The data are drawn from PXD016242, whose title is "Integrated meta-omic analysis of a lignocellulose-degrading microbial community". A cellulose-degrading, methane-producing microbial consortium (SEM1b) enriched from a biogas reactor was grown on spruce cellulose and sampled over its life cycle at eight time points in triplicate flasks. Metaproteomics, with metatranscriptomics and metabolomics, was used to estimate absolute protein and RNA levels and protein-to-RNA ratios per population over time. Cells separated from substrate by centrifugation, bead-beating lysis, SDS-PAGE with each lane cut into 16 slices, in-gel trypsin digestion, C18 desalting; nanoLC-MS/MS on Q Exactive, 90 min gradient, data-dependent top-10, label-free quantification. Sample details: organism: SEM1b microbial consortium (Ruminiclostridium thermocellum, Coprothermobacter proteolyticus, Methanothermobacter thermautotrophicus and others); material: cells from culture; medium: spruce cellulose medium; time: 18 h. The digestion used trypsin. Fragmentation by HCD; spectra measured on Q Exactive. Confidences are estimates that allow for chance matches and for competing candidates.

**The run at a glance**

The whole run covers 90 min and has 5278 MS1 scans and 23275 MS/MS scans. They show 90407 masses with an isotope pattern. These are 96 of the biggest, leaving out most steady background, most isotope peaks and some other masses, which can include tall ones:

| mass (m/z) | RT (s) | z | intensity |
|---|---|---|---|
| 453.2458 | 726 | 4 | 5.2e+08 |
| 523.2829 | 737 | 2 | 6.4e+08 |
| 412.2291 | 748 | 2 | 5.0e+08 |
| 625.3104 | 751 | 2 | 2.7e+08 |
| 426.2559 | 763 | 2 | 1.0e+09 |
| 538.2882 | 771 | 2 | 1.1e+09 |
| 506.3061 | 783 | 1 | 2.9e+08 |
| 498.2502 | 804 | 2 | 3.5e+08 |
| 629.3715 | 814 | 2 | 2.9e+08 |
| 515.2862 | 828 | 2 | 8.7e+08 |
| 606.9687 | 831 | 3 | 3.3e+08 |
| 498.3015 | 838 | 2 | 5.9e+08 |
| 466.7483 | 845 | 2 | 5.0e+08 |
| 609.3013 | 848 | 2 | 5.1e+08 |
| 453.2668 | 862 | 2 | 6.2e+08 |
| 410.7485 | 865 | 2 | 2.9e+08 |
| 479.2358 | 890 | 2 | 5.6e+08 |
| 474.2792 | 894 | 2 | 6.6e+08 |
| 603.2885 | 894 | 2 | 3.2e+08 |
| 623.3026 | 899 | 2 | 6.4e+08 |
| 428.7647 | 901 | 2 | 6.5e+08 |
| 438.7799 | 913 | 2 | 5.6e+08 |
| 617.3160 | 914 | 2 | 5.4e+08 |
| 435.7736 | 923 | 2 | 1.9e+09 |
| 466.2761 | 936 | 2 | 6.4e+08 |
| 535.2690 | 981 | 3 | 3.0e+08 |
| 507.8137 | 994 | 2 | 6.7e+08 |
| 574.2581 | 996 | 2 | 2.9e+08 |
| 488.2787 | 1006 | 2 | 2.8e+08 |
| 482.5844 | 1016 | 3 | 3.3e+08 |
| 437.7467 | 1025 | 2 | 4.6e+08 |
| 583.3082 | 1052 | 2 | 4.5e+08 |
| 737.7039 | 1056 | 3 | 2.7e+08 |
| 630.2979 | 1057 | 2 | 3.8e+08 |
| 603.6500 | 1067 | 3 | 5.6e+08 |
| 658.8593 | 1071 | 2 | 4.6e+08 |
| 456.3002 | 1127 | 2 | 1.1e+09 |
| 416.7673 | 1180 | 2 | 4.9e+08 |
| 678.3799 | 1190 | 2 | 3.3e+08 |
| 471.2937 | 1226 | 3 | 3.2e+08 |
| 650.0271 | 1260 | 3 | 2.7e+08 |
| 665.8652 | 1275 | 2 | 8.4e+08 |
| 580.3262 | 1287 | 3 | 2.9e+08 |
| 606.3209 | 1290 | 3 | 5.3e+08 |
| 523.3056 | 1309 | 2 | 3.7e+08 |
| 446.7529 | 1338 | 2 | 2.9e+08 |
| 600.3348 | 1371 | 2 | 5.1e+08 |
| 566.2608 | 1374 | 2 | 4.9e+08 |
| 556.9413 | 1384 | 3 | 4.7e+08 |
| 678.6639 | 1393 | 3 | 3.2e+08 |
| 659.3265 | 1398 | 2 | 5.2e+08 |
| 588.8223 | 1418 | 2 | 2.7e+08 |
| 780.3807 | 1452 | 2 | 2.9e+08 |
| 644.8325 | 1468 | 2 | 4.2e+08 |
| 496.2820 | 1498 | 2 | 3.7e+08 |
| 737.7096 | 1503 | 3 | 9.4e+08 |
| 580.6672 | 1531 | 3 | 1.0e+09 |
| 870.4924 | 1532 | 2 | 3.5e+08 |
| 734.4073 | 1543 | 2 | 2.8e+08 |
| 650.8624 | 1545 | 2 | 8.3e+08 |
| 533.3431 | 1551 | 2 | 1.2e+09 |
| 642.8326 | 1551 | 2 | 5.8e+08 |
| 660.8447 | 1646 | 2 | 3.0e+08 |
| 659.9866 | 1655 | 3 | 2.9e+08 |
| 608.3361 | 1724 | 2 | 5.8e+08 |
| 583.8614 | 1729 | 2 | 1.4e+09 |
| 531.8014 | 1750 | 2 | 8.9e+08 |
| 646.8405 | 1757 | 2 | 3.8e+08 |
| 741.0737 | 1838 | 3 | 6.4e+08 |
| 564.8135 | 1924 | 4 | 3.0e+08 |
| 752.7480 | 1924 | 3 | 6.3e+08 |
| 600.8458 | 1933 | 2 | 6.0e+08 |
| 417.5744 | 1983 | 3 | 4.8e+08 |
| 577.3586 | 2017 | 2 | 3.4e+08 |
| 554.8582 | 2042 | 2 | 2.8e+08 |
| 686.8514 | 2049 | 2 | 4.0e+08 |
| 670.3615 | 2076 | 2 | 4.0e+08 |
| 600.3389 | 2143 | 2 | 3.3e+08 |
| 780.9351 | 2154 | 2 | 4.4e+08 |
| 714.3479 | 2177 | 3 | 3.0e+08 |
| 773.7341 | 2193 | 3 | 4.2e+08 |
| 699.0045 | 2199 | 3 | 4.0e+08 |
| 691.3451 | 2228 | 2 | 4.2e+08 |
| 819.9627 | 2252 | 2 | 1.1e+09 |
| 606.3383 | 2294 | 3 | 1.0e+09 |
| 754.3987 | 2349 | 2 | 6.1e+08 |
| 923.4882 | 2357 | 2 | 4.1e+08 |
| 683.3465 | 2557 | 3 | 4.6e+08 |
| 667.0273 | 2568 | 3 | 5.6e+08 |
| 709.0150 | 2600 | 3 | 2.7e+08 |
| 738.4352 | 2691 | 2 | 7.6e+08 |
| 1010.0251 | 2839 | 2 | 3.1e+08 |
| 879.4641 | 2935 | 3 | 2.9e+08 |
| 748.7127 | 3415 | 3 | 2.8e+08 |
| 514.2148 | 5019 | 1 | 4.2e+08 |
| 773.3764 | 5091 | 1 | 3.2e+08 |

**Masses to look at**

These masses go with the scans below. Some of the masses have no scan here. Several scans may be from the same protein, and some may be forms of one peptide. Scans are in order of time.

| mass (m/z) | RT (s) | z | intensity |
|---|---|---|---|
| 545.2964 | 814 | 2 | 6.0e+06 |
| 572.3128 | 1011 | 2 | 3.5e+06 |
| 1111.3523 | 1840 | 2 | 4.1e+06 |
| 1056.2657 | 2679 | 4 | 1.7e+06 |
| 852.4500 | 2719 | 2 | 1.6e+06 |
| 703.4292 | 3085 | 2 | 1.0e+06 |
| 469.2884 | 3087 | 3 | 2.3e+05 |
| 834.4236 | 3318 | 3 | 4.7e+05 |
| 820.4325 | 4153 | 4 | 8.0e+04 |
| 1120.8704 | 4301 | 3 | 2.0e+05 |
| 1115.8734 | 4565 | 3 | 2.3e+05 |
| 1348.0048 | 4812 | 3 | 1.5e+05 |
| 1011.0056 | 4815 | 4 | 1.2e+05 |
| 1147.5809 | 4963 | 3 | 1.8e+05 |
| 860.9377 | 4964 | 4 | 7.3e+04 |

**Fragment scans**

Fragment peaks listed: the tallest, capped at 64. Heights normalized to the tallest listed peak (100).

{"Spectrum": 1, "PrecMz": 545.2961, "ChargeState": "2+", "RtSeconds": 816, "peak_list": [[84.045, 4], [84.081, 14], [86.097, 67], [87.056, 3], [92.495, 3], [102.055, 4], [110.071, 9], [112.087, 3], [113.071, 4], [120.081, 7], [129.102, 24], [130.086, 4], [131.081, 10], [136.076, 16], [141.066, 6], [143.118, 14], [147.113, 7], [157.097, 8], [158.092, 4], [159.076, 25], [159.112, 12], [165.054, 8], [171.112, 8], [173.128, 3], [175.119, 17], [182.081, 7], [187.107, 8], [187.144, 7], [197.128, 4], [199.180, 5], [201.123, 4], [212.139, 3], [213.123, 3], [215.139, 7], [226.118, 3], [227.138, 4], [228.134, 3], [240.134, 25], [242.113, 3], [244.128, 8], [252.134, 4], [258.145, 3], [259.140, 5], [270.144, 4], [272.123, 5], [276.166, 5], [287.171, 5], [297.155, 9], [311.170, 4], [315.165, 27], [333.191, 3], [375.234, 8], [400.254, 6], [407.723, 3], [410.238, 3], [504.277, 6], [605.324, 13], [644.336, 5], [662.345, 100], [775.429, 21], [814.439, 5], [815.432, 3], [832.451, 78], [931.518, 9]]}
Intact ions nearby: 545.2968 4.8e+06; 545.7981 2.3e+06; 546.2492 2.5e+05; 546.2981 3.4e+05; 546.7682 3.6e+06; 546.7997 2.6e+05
Fragment ions: -
Peptide call: unassigned

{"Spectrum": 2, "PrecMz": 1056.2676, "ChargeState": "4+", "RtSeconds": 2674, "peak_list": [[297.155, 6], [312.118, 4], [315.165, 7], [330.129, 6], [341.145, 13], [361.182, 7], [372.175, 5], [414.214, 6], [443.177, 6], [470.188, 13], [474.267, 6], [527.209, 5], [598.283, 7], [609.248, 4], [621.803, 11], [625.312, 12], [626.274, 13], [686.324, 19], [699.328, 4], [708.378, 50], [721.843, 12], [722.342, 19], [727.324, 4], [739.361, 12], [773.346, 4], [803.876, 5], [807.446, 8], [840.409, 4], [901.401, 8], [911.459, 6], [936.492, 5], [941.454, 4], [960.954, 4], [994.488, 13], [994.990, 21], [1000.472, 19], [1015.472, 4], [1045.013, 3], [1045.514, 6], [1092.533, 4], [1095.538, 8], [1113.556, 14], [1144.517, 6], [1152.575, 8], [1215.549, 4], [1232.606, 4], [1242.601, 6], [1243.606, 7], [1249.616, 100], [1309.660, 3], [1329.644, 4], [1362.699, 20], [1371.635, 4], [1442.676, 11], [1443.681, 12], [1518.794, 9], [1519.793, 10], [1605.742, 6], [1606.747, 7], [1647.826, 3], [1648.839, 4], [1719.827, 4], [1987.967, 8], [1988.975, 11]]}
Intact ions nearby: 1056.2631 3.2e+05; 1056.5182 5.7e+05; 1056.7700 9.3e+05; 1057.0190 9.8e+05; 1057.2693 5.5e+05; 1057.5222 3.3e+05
Fragment ions:
y11: 1249.616
y6: 708.378
y18(2+) M+1: 994.990
y12: 1362.699
b8: 1000.472
b12(2+) M+1: 722.342
b11(2+): 686.324
b9: 1113.556
y18(2+): 994.488
PNE internal: 341.145
PNEE internal: 470.188
PNEEGV internal: 626.274
b12(2+): 721.843
y11(2+): 625.312
b12 M+1: 1443.681
y18 M+1: 1988.975
b12: 1442.676
b10(2+): 621.803
y14 M+1: 1519.793
y14: 1518.794
y7: 807.446
y20(2+): 1095.538
y18: 1987.967
b7: 901.401
b13 M+1: 1606.747
INS internal: 315.165
y23-H2O(2+): 1243.606
y3: 361.182
y19(2+) M+1: 1045.514
b10: 1242.601
INS-H2O internal: 297.155
EEA internal: 330.129
b3: 414.214
PSEE internal: 443.177
y4: 474.267
b13: 1605.742
IEE internal: 372.175
y8: 936.492
PNEEG internal: 527.209
b11: 1371.635
y15 M+1: 1648.839
EEA-H2O internal: 312.118
y19(2+): 1045.013
y15: 1647.826
Peptide call: NLWDKDEVIEEAYINSITTPNEEGVIPSEEVPHLEGR - firm, 99%
From: F420-nonreducing hydrogenase (DNK57_05505, A0A842YL44, Methanothermobacter thermautotrophicus)

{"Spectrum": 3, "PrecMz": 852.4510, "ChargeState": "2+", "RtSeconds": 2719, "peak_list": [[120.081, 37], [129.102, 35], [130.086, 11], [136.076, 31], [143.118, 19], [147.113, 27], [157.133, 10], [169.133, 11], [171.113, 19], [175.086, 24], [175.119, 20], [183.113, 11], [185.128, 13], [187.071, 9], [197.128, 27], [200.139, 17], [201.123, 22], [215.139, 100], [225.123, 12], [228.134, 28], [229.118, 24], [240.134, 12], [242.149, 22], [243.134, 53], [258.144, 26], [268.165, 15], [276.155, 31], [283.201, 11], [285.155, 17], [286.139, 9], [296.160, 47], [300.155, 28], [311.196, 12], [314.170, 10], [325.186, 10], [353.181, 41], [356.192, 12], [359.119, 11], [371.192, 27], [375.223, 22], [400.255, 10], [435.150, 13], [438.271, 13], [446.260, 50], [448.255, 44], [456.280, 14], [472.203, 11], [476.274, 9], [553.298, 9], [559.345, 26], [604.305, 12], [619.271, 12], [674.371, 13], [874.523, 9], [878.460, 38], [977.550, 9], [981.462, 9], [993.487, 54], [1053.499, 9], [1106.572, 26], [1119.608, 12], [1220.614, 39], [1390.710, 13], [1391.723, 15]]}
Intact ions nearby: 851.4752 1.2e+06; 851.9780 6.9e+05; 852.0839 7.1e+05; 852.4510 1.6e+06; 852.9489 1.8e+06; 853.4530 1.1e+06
Fragment ions:
a2: 215.139
y9: 993.487
b2: 243.134
y4: 446.260
b3-H2O: 296.160
b4-H2O: 353.181
y11: 1220.614
y8: 878.460
immonium F: 120.081
y1-H2O: 129.102
y2: 276.155
LN internal: 228.134
DIA internal: 300.155
y1: 147.113
b4: 371.192
y2-H2O: 258.144
y5: 559.345
y10: 1106.572
LD internal: 229.118
LD-CO internal: 201.123
y3: 375.223
LAG internal: 242.149
GL internal: 171.113
GL-CO internal: 143.118
LN-CO internal: 200.139
GLN internal: 285.155
y13 M+1: 1391.723
LA internal: 185.128
y6: 674.371
y13: 1390.710
DGFD internal: 435.150
b2-H2O: 225.123
AGLN internal: 356.192
y1-NH3: 130.086
LA-CO internal: 157.133
b3: 314.170
Peptide call: ELAGLNLDGFDIAVEK - good, 90%
From: Pyridinium-3,5-bisthiocarboxylic acid mononucleotide nickel insertion protein (larC, A3DCC8, Acetivibrio thermocellus)
Probably mixed in: GDIDAINMVVTVDLTK [z=2] - b3 286.139, b5 472.203, y4 476.274, y8 874.523, y10 1119.608

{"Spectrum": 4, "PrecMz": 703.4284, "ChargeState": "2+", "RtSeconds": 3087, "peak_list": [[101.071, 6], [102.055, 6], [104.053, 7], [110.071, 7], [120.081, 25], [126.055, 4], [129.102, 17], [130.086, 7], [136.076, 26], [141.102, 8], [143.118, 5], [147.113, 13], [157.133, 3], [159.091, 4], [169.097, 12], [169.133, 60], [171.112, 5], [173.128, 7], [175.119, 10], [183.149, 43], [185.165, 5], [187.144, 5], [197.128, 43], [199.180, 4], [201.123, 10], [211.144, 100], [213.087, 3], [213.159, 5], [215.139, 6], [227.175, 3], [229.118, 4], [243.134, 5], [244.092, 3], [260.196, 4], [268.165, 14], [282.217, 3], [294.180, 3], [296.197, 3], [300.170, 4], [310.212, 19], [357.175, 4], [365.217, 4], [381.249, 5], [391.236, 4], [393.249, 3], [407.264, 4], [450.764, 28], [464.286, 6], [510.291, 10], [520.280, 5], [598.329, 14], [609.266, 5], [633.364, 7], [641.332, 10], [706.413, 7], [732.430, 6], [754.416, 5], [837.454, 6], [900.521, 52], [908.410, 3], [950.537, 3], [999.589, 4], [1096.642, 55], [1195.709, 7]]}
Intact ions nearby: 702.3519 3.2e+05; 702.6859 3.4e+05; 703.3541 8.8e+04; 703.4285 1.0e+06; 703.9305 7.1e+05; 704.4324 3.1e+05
Fragment ions:
b2: 211.144
PV-CO internal: 169.133
y10: 1096.642
y8: 900.521
a2: 183.149
PV internal: 197.128
y8(2+): 450.764
b3: 310.212
y1-H2O: 129.102
VPA internal: 268.165
y1: 147.113
PA internal: 169.097
PAVLE internal: 510.291
PAVLEM internal: 641.332
PA-CO internal: 141.102
y11: 1195.709
immonium M: 104.053
y5: 633.364
y1-NH3: 130.086
immonium E: 102.055
PVPAV internal: 464.286
LE-CO internal: 215.139
y6: 732.430
LE internal: 243.134
PAVL internal: 381.249
AV internal: 171.112
VL-CO internal: 185.165
y4: 520.280
AV-CO internal: 143.118
VL internal: 213.159
y9: 999.589
y3: 391.236
y2: 260.196
b4: 407.264
PVPA internal: 365.217
PVPV internal: 393.249
VPV internal: 296.197
a3: 282.217
PVP internal: 294.180
Peptide call: LPVPVPAVLEMLK - firm, 99%
From: Pyridinium-3,5-bisthiocarboxylic acid mononucleotide nickel insertion protein (larC, A3DCC8, Acetivibrio thermocellus)

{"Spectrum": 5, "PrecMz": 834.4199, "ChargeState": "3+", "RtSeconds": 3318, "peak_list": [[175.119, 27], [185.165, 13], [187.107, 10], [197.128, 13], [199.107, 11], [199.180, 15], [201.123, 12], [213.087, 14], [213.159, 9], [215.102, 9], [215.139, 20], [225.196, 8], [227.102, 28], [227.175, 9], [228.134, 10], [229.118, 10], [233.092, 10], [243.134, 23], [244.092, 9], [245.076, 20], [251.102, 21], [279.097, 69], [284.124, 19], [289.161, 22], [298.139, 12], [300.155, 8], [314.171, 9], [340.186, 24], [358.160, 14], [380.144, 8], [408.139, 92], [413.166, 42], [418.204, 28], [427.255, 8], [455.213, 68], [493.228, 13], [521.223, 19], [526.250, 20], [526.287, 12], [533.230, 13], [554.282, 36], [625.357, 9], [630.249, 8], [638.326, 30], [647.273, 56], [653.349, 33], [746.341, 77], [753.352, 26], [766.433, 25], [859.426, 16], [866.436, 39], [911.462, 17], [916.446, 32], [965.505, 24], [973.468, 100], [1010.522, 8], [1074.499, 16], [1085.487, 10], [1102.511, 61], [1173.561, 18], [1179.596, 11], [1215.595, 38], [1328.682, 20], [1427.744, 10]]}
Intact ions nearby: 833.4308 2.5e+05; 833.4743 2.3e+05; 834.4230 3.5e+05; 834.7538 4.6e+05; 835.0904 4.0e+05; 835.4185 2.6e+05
Fragment ions:
y9: 973.468
b3: 408.139
y6: 746.341
b2: 279.097
DEIP internal: 455.213
y10: 1102.511
y5: 647.273
y11: 1215.595
PELDV internal: 554.282
PELDVV internal: 653.349
y8: 916.446
y3: 418.204
PE internal: 227.102
y1: 175.119
EIP internal: 340.186
EI internal: 243.134
y2: 289.161
a2: 251.102
DE internal: 245.076
EI-CO internal: 215.139
y12: 1328.682
b4: 521.223
b10: 1173.561
b9: 1074.499
y7: 859.426
II-CO internal: 199.180
DEI internal: 358.160
VI-CO internal: 185.165
a4: 493.228
y4: 533.230
LD-CO internal: 201.123
PE-CO internal: 199.107
LD internal: 229.118
DV-CO internal: 187.107
y13: 1427.744
GGI internal: 228.134
y10-NH3: 1085.487
VI internal: 213.159
II internal: 227.175
EN internal: 244.092
DVV internal: 314.171
DV internal: 215.102
y5-NH3: 630.249
IEG internal: 300.155
LDVV internal: 427.255
a3: 380.144
Peptide call: YDEIPELDVVIIEGGIVNDENR - firm, 99%
From: F420-nonreducing hydrogenase (DNK57_05505, A0A842YL44, Methanothermobacter thermautotrophicus)

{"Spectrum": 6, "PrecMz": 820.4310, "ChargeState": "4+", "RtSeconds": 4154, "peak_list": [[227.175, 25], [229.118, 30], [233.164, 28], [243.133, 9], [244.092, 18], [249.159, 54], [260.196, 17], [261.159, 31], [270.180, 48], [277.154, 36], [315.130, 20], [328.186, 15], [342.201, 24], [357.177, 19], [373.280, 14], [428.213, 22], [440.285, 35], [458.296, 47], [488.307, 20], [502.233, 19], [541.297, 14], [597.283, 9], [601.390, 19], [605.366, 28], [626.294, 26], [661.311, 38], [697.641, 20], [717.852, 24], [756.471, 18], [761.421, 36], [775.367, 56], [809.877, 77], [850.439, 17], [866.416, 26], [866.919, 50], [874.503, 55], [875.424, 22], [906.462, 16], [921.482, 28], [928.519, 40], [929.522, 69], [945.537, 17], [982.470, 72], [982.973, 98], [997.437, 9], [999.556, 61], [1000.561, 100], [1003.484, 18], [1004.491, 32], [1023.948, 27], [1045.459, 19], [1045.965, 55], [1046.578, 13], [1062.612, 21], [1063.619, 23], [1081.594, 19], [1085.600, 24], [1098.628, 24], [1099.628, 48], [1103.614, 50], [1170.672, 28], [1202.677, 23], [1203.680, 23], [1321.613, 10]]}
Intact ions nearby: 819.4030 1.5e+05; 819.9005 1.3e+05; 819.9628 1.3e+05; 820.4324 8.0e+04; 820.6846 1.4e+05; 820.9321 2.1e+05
Fragment ions:
b18(2+) M+1: 982.973
b15-H2O(2+): 809.877
b18(2+): 982.470
b14(2+): 775.367
y7: 874.503
y10: 1103.614
b16-H2O(2+) M+1: 866.919
IVG internal: 270.180
y8-NH3: 928.519
b12(2+): 661.311
y6: 761.421
b16-H2O(2+): 866.416
LDL internal: 342.201
b13(2+): 717.852
y10-H2O: 1085.600
y11 M+1: 1203.680
y11: 1202.677
b16(2+): 875.424
y4: 488.307
IC(+57.02)LD internal: 502.233
EVGA internal: 357.177
y5: 601.390
y8: 945.537
y2: 260.196
IVD internal: 328.186
y3: 373.280
b12: 1321.613
b10(2+): 597.283
Peptide call: SIEDVHFHEVGAIDSIVDIVGTAIC(+57.02)LDLLK - firm, 99%
From: Pyridinium-3,5-bisthiocarboxylic acid mononucleotide nickel insertion protein (larC, A3DCC8, Acetivibrio thermocellus)

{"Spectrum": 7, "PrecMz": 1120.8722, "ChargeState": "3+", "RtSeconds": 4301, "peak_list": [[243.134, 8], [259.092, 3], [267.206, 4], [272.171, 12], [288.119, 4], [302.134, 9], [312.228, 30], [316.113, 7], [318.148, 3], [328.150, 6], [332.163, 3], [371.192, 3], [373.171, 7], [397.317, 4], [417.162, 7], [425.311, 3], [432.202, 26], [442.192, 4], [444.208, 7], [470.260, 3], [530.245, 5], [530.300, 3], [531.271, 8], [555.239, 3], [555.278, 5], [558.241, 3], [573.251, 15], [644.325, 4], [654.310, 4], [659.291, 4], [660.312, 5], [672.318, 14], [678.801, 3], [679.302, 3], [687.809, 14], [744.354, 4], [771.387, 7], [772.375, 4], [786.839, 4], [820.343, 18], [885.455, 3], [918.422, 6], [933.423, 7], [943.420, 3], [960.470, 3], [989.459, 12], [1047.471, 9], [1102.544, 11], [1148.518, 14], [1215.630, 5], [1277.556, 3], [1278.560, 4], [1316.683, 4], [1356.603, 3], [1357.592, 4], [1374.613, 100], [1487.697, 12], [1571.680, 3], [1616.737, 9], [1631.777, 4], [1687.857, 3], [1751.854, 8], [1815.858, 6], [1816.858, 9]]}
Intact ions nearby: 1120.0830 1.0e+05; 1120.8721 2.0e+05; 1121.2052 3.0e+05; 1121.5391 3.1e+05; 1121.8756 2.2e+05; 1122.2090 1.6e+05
Fragment ions:
y11: 1374.613
y3: 432.202
y6: 820.343
b6: 573.251
b7: 672.318
y9: 1148.518
y11(2+): 687.809
y2: 272.171
y12: 1487.697
b10: 989.459
b11: 1102.544
y13: 1616.737
y8: 1047.471
b3: 302.134
y4: 531.271
EI internal: 243.134
b5: 444.208
TGEE internal: 417.162
y7: 933.423
b8: 771.387
GEE internal: 316.113
b4: 373.171
b9: 918.422
PET internal: 328.150
y5: 660.312
b12: 1215.630
PETNL internal: 555.278
b13: 1316.683
TGE internal: 288.119
a7: 644.325
PETN internal: 442.192
y11-NH3: 1357.592
y12(2+): 744.354
b7-H2O: 654.310
y10 M+1: 1278.560
b16: 1631.777
y11-NH3(2+): 679.302
b6-H2O: 555.239
VAAE internal: 371.192
y10: 1277.556
VM(+15.99)A internal: 318.148
y11-H2O(2+): 678.801
EE internal: 259.092
y11-H2O: 1356.603
M(+15.99)AL internal: 332.163
Peptide call: SDVAAEVVM(+15.99)ALLTGEEIELPETNLC(+57.02)EVC(+57.02)PR - firm, 99%
From: F420-nonreducing hydrogenase (DNK57_05505, A0A842YL44, Methanothermobacter thermautotrophicus)

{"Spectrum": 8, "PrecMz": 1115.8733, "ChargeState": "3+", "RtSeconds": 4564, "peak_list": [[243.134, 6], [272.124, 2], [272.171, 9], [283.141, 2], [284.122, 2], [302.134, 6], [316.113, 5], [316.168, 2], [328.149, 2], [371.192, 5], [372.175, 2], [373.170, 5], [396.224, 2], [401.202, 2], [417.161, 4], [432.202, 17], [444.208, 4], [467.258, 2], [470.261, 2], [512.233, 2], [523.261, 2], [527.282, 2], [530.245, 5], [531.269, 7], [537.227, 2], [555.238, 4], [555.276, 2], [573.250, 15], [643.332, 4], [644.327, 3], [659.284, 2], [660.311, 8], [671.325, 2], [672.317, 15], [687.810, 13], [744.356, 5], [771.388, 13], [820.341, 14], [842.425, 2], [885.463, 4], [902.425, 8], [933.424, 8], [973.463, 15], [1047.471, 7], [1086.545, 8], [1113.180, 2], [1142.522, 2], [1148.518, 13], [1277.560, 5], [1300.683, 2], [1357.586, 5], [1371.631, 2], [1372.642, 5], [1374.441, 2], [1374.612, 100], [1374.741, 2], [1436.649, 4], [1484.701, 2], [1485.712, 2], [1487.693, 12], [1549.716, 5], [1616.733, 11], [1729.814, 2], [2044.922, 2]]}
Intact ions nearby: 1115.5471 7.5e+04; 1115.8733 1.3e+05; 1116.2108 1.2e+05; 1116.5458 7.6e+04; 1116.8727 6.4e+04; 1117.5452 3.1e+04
Fragment ions:
y11: 1374.612
y3: 432.202
b7: 672.317
b6: 573.250
b10: 973.463
y6: 820.341
b8: 771.388
y11(2+): 687.810
y9: 1148.518
y12: 1487.693
y13: 1616.733
y2: 272.171
b11: 1086.545
b9: 902.425
y7: 933.424
y5: 660.311
y4: 531.269
y8: 1047.471
b3: 302.134
EI internal: 243.134
VAAE internal: 371.192
y12(2+): 744.356
y10: 1277.560
y11-NH3: 1357.586
b4: 373.170
GEE internal: 316.113
b5: 444.208
TGEE internal: 417.161
b6-H2O: 555.238
a7: 644.327
y14: 1729.814
MAL internal: 316.168
b13: 1300.683
PET internal: 328.149
PETNL internal: 555.276
AAE internal: 272.124
EEI internal: 372.175
LTGE internal: 401.202
b3-H2O: 284.122
y17: 2044.922
Peptide call: SDVAAEVVMALLTGEEIELPETNLC(+57.02)EVC(+57.02)PR as its M+1 isotope - firm, 99%
From: F420-nonreducing hydrogenase (DNK57_05505, A0A842YL44, Methanothermobacter thermautotrophicus)

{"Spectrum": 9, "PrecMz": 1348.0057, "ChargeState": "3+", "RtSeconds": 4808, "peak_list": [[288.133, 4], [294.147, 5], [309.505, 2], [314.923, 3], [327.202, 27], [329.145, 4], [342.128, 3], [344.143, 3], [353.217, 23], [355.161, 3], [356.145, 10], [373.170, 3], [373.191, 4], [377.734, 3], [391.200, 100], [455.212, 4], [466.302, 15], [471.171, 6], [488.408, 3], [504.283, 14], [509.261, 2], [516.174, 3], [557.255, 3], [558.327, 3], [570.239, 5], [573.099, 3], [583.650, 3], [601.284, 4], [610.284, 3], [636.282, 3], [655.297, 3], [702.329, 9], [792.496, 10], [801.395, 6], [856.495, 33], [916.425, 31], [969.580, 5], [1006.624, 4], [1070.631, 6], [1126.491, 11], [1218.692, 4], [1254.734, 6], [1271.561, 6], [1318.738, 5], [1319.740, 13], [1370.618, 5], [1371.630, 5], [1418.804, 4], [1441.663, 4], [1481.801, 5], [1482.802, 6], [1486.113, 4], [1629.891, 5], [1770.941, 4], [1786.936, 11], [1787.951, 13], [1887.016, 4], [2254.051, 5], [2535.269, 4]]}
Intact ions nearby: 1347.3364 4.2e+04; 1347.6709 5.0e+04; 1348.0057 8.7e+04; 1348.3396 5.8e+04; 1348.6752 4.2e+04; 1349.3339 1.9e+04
Fragment ions:
y3: 391.200
y8: 856.495
b8: 916.425
y3-CH4SO: 327.202
LPAA internal: 353.217
PAALI internal: 466.302
y4: 504.283
y12 M+1: 1319.740
y16 M+1: 1787.951
y16: 1786.936
y8-CH4SO: 792.496
PEE internal: 356.145
b6: 702.329
b11: 1271.561
y13 M+1: 1482.802
b7: 801.395
DPEE internal: 471.171
y10: 1070.631
y12-CH4SO: 1254.734
y12: 1318.738
y2: 294.147
y13: 1481.801
b12 M+1: 1371.630
b20: 2254.051
y9: 969.580
b12: 1370.618
b5: 601.284
AEQ internal: 329.145
y10-CH4SO: 1006.624
b13: 1441.663
y3-H2O: 373.191
PEEV internal: 455.212
DPE internal: 342.128
LDD internal: 344.143
EDK-H2O internal: 355.161
EDK internal: 373.170
b11(2+): 636.282
Peptide call: VEEDKTVDPEEVAEQLDDIVGTFYTFTLPAALIPM(+15.99)K as its M+2 isotope - good, 90%
From: F420-nonreducing hydrogenase (DNK57_05505, A0A842YL44, Methanothermobacter thermautotrophicus)

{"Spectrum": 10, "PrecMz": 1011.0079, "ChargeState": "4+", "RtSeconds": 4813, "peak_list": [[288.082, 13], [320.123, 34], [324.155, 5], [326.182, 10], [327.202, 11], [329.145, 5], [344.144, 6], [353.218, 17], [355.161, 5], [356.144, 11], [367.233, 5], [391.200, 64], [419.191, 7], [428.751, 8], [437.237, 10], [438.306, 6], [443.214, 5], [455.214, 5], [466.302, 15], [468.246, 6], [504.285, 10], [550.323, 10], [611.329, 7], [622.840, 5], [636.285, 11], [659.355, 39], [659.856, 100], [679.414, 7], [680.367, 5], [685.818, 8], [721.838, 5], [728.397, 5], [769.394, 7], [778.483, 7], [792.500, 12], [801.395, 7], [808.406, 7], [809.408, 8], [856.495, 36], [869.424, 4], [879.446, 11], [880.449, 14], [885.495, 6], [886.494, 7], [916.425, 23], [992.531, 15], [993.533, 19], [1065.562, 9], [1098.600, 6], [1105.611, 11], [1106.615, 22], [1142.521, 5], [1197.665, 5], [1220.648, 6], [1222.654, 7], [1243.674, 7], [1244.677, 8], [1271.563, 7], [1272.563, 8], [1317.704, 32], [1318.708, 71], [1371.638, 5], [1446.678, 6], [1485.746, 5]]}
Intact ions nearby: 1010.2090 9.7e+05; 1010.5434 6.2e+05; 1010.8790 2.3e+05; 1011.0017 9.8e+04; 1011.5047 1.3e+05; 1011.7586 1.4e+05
Fragment ions:
y3: 391.200
y8: 856.495
b8: 916.425
LPAA internal: 353.218
PAALI internal: 466.302
y8-CH4SO: 792.500
PEE internal: 356.144
b11(2+): 636.285
y3-CH4SO: 327.202
y4: 504.285
b11 M+1: 1272.563
y8(2+): 428.751
b12(2+): 685.818
b7: 801.395
b11: 1271.563
LDD internal: 344.144
PEEV internal: 455.214
b10: 1142.521
DDIV internal: 443.214
AEQ internal: 329.145
Peptide call: VEEDKTVDPEEVAEQLDDIVGTFYTFTLPAALIPM(+15.99)K as its M+1 isotope - tentative, 55%
From: F420-nonreducing hydrogenase (DNK57_05505, A0A842YL44, Methanothermobacter thermautotrophicus), if the peptide is right

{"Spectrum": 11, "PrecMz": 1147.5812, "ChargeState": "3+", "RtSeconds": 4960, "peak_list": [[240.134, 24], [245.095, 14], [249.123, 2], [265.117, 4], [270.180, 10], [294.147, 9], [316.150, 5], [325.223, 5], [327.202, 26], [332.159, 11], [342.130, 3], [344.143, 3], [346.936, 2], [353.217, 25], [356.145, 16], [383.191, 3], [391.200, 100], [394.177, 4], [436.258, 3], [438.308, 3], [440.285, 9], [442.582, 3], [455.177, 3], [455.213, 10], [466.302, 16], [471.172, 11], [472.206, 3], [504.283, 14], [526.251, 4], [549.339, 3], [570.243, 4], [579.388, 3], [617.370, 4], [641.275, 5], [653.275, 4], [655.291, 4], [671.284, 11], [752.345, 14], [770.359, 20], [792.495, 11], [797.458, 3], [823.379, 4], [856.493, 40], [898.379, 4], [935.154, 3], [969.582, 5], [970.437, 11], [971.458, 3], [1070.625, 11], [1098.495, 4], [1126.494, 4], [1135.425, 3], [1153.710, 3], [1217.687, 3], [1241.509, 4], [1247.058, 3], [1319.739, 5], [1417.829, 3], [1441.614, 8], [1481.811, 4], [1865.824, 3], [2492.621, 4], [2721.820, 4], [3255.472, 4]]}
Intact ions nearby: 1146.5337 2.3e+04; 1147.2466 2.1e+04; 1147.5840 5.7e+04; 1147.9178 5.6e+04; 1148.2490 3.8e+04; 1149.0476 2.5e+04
Fragment ions:
y3: 391.200
y8: 856.493
y3-CH4SO: 327.202
LPAA internal: 353.217
PAA internal: 240.134
b7: 770.359
PAALI internal: 466.302
PEE internal: 356.145
PM(+15.99) internal: 245.095
b7-H2O: 752.345
y4: 504.283
y10: 1070.625
DPEE internal: 471.172
y8-CH4SO: 792.495
b9: 970.437
b6: 671.284
PEEV internal: 455.213
IVG internal: 270.180
y2: 294.147
y4-CH4SO: 440.285
b13: 1441.614
y9: 969.582
b3: 316.150
b10: 1098.495
b8-H2O: 823.379
PEEVA internal: 526.251
y5: 617.370
y13: 1481.811
PEEVAE internal: 655.291
b6-H2O: 653.275
YT internal: 265.117
y11: 1217.687
LDD internal: 344.143
DPE internal: 342.130
QLDD internal: 472.206
TF internal: 249.123
Peptide call: TVDPEEVAEQLDDIVGTFYTFTLPAALIPM(+15.99)K as its M+1 isotope - firm, 99%
From: F420-nonreducing hydrogenase (DNK57_05505, A0A842YL44, Methanothermobacter thermautotrophicus)

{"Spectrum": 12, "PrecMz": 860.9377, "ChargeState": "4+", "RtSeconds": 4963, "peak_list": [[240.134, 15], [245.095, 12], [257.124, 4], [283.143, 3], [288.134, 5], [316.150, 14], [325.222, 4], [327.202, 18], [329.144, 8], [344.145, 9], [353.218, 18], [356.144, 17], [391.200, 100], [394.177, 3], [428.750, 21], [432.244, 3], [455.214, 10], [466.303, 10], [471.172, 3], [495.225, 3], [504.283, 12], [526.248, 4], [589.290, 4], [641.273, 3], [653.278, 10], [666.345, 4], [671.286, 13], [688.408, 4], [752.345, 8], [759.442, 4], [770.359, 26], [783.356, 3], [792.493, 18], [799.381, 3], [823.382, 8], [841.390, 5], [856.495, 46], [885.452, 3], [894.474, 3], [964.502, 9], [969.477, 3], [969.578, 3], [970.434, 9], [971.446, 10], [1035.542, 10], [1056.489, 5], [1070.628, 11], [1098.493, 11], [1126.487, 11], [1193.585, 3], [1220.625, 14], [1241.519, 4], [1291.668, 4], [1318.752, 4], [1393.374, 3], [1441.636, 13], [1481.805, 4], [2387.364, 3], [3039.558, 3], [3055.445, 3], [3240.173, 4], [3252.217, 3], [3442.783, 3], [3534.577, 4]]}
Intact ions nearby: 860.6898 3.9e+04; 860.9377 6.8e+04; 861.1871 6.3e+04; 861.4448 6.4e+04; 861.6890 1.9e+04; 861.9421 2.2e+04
Fragment ions:
y3: 391.200
y8: 856.495
b7: 770.359
y8(2+): 428.750
y3-CH4SO: 327.202
LPAA internal: 353.218
y8-CH4SO: 792.493
PEE internal: 356.144
PAA internal: 240.134
b3: 316.150
b6: 671.286
b13: 1441.636
PM(+15.99) internal: 245.095
y4: 504.283
y10: 1070.628
b10: 1098.493
PEEV internal: 455.214
PAALI internal: 466.303
b6-H2O: 653.278
LDD internal: 344.145
b9: 970.434
b8-H2O: 823.382
AEQ internal: 329.144
b7-H2O: 752.345
b8: 841.390
y7: 759.442
y6: 688.408
y12: 1318.752
y13: 1481.805
PEEVA internal: 526.248
y9: 969.578
DPEE internal: 471.172
Peptide call: TVDPEEVAEQLDDIVGTFYTFTLPAALIPM(+15.99)K as its M+1 isotope - good, 95%
From: F420-nonreducing hydrogenase (DNK57_05505, A0A842YL44, Methanothermobacter thermautotrophicus)

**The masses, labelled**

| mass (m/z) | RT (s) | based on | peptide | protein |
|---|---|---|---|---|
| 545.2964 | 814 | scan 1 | not assigned | - |
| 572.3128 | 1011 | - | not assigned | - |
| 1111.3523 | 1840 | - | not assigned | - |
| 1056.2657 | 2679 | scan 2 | NLWDKDEVIEEAYINSITTPNEEGVIPSEEVPHLEGR | F420-nonreducing hydrogenase (A0A842YL44) |
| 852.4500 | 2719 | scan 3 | ELAGLNLDGFDIAVEK | larC |
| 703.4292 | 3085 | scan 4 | LPVPVPAVLEMLK | larC |
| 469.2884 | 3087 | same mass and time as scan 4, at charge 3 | LPVPVPAVLEMLK | larC |
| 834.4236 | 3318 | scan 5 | YDEIPELDVVIIEGGIVNDENR | F420-nonreducing hydrogenase (A0A842YL44) |
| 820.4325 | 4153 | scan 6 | SIEDVHFHEVGAIDSIVDIVGTAIC(+57.02)LDLLK | larC |
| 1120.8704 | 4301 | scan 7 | SDVAAEVVM(+15.99)ALLTGEEIELPETNLC(+57.02)EVC(+57.02)PR | F420-nonreducing hydrogenase (A0A842YL44) |
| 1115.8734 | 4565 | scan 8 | SDVAAEVVMALLTGEEIELPETNLC(+57.02)EVC(+57.02)PR as its M+1 isotope | F420-nonreducing hydrogenase (A0A842YL44) |
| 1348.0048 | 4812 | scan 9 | VEEDKTVDPEEVAEQLDDIVGTFYTFTLPAALIPM(+15.99)K as its M+2 isotope | F420-nonreducing hydrogenase (A0A842YL44) |
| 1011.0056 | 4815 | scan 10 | VEEDKTVDPEEVAEQLDDIVGTFYTFTLPAALIPM(+15.99)K as its M+1 isotope (uncertain) | F420-nonreducing hydrogenase (A0A842YL44), if the peptide is right |
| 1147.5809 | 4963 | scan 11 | TVDPEEVAEQLDDIVGTFYTFTLPAALIPM(+15.99)K as its M+1 isotope | F420-nonreducing hydrogenase (A0A842YL44) |
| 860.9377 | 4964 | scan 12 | TVDPEEVAEQLDDIVGTFYTFTLPAALIPM(+15.99)K as its M+1 isotope | F420-nonreducing hydrogenase (A0A842YL44) |

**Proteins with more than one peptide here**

- Scans 2, 5, 7, 8, 9, 11 and 12: 5 peptides of F420-nonreducing hydrogenase (DNK57_05505, A0A842YL44, Methanothermobacter thermautotrophicus). These scans cover residues 49-70, 100-136, 157-186 and 267-302 of its 308 residues. Scan 10 may belong here too.
- Scans 3, 4 and 6: 3 peptides of Pyridinium-3,5-bisthiocarboxylic acid mononucleotide nickel insertion protein (larC, A3DCC8, Acetivibrio thermocellus). These scans cover residues 34-49, 120-149 and 172-184 of its 407 residues.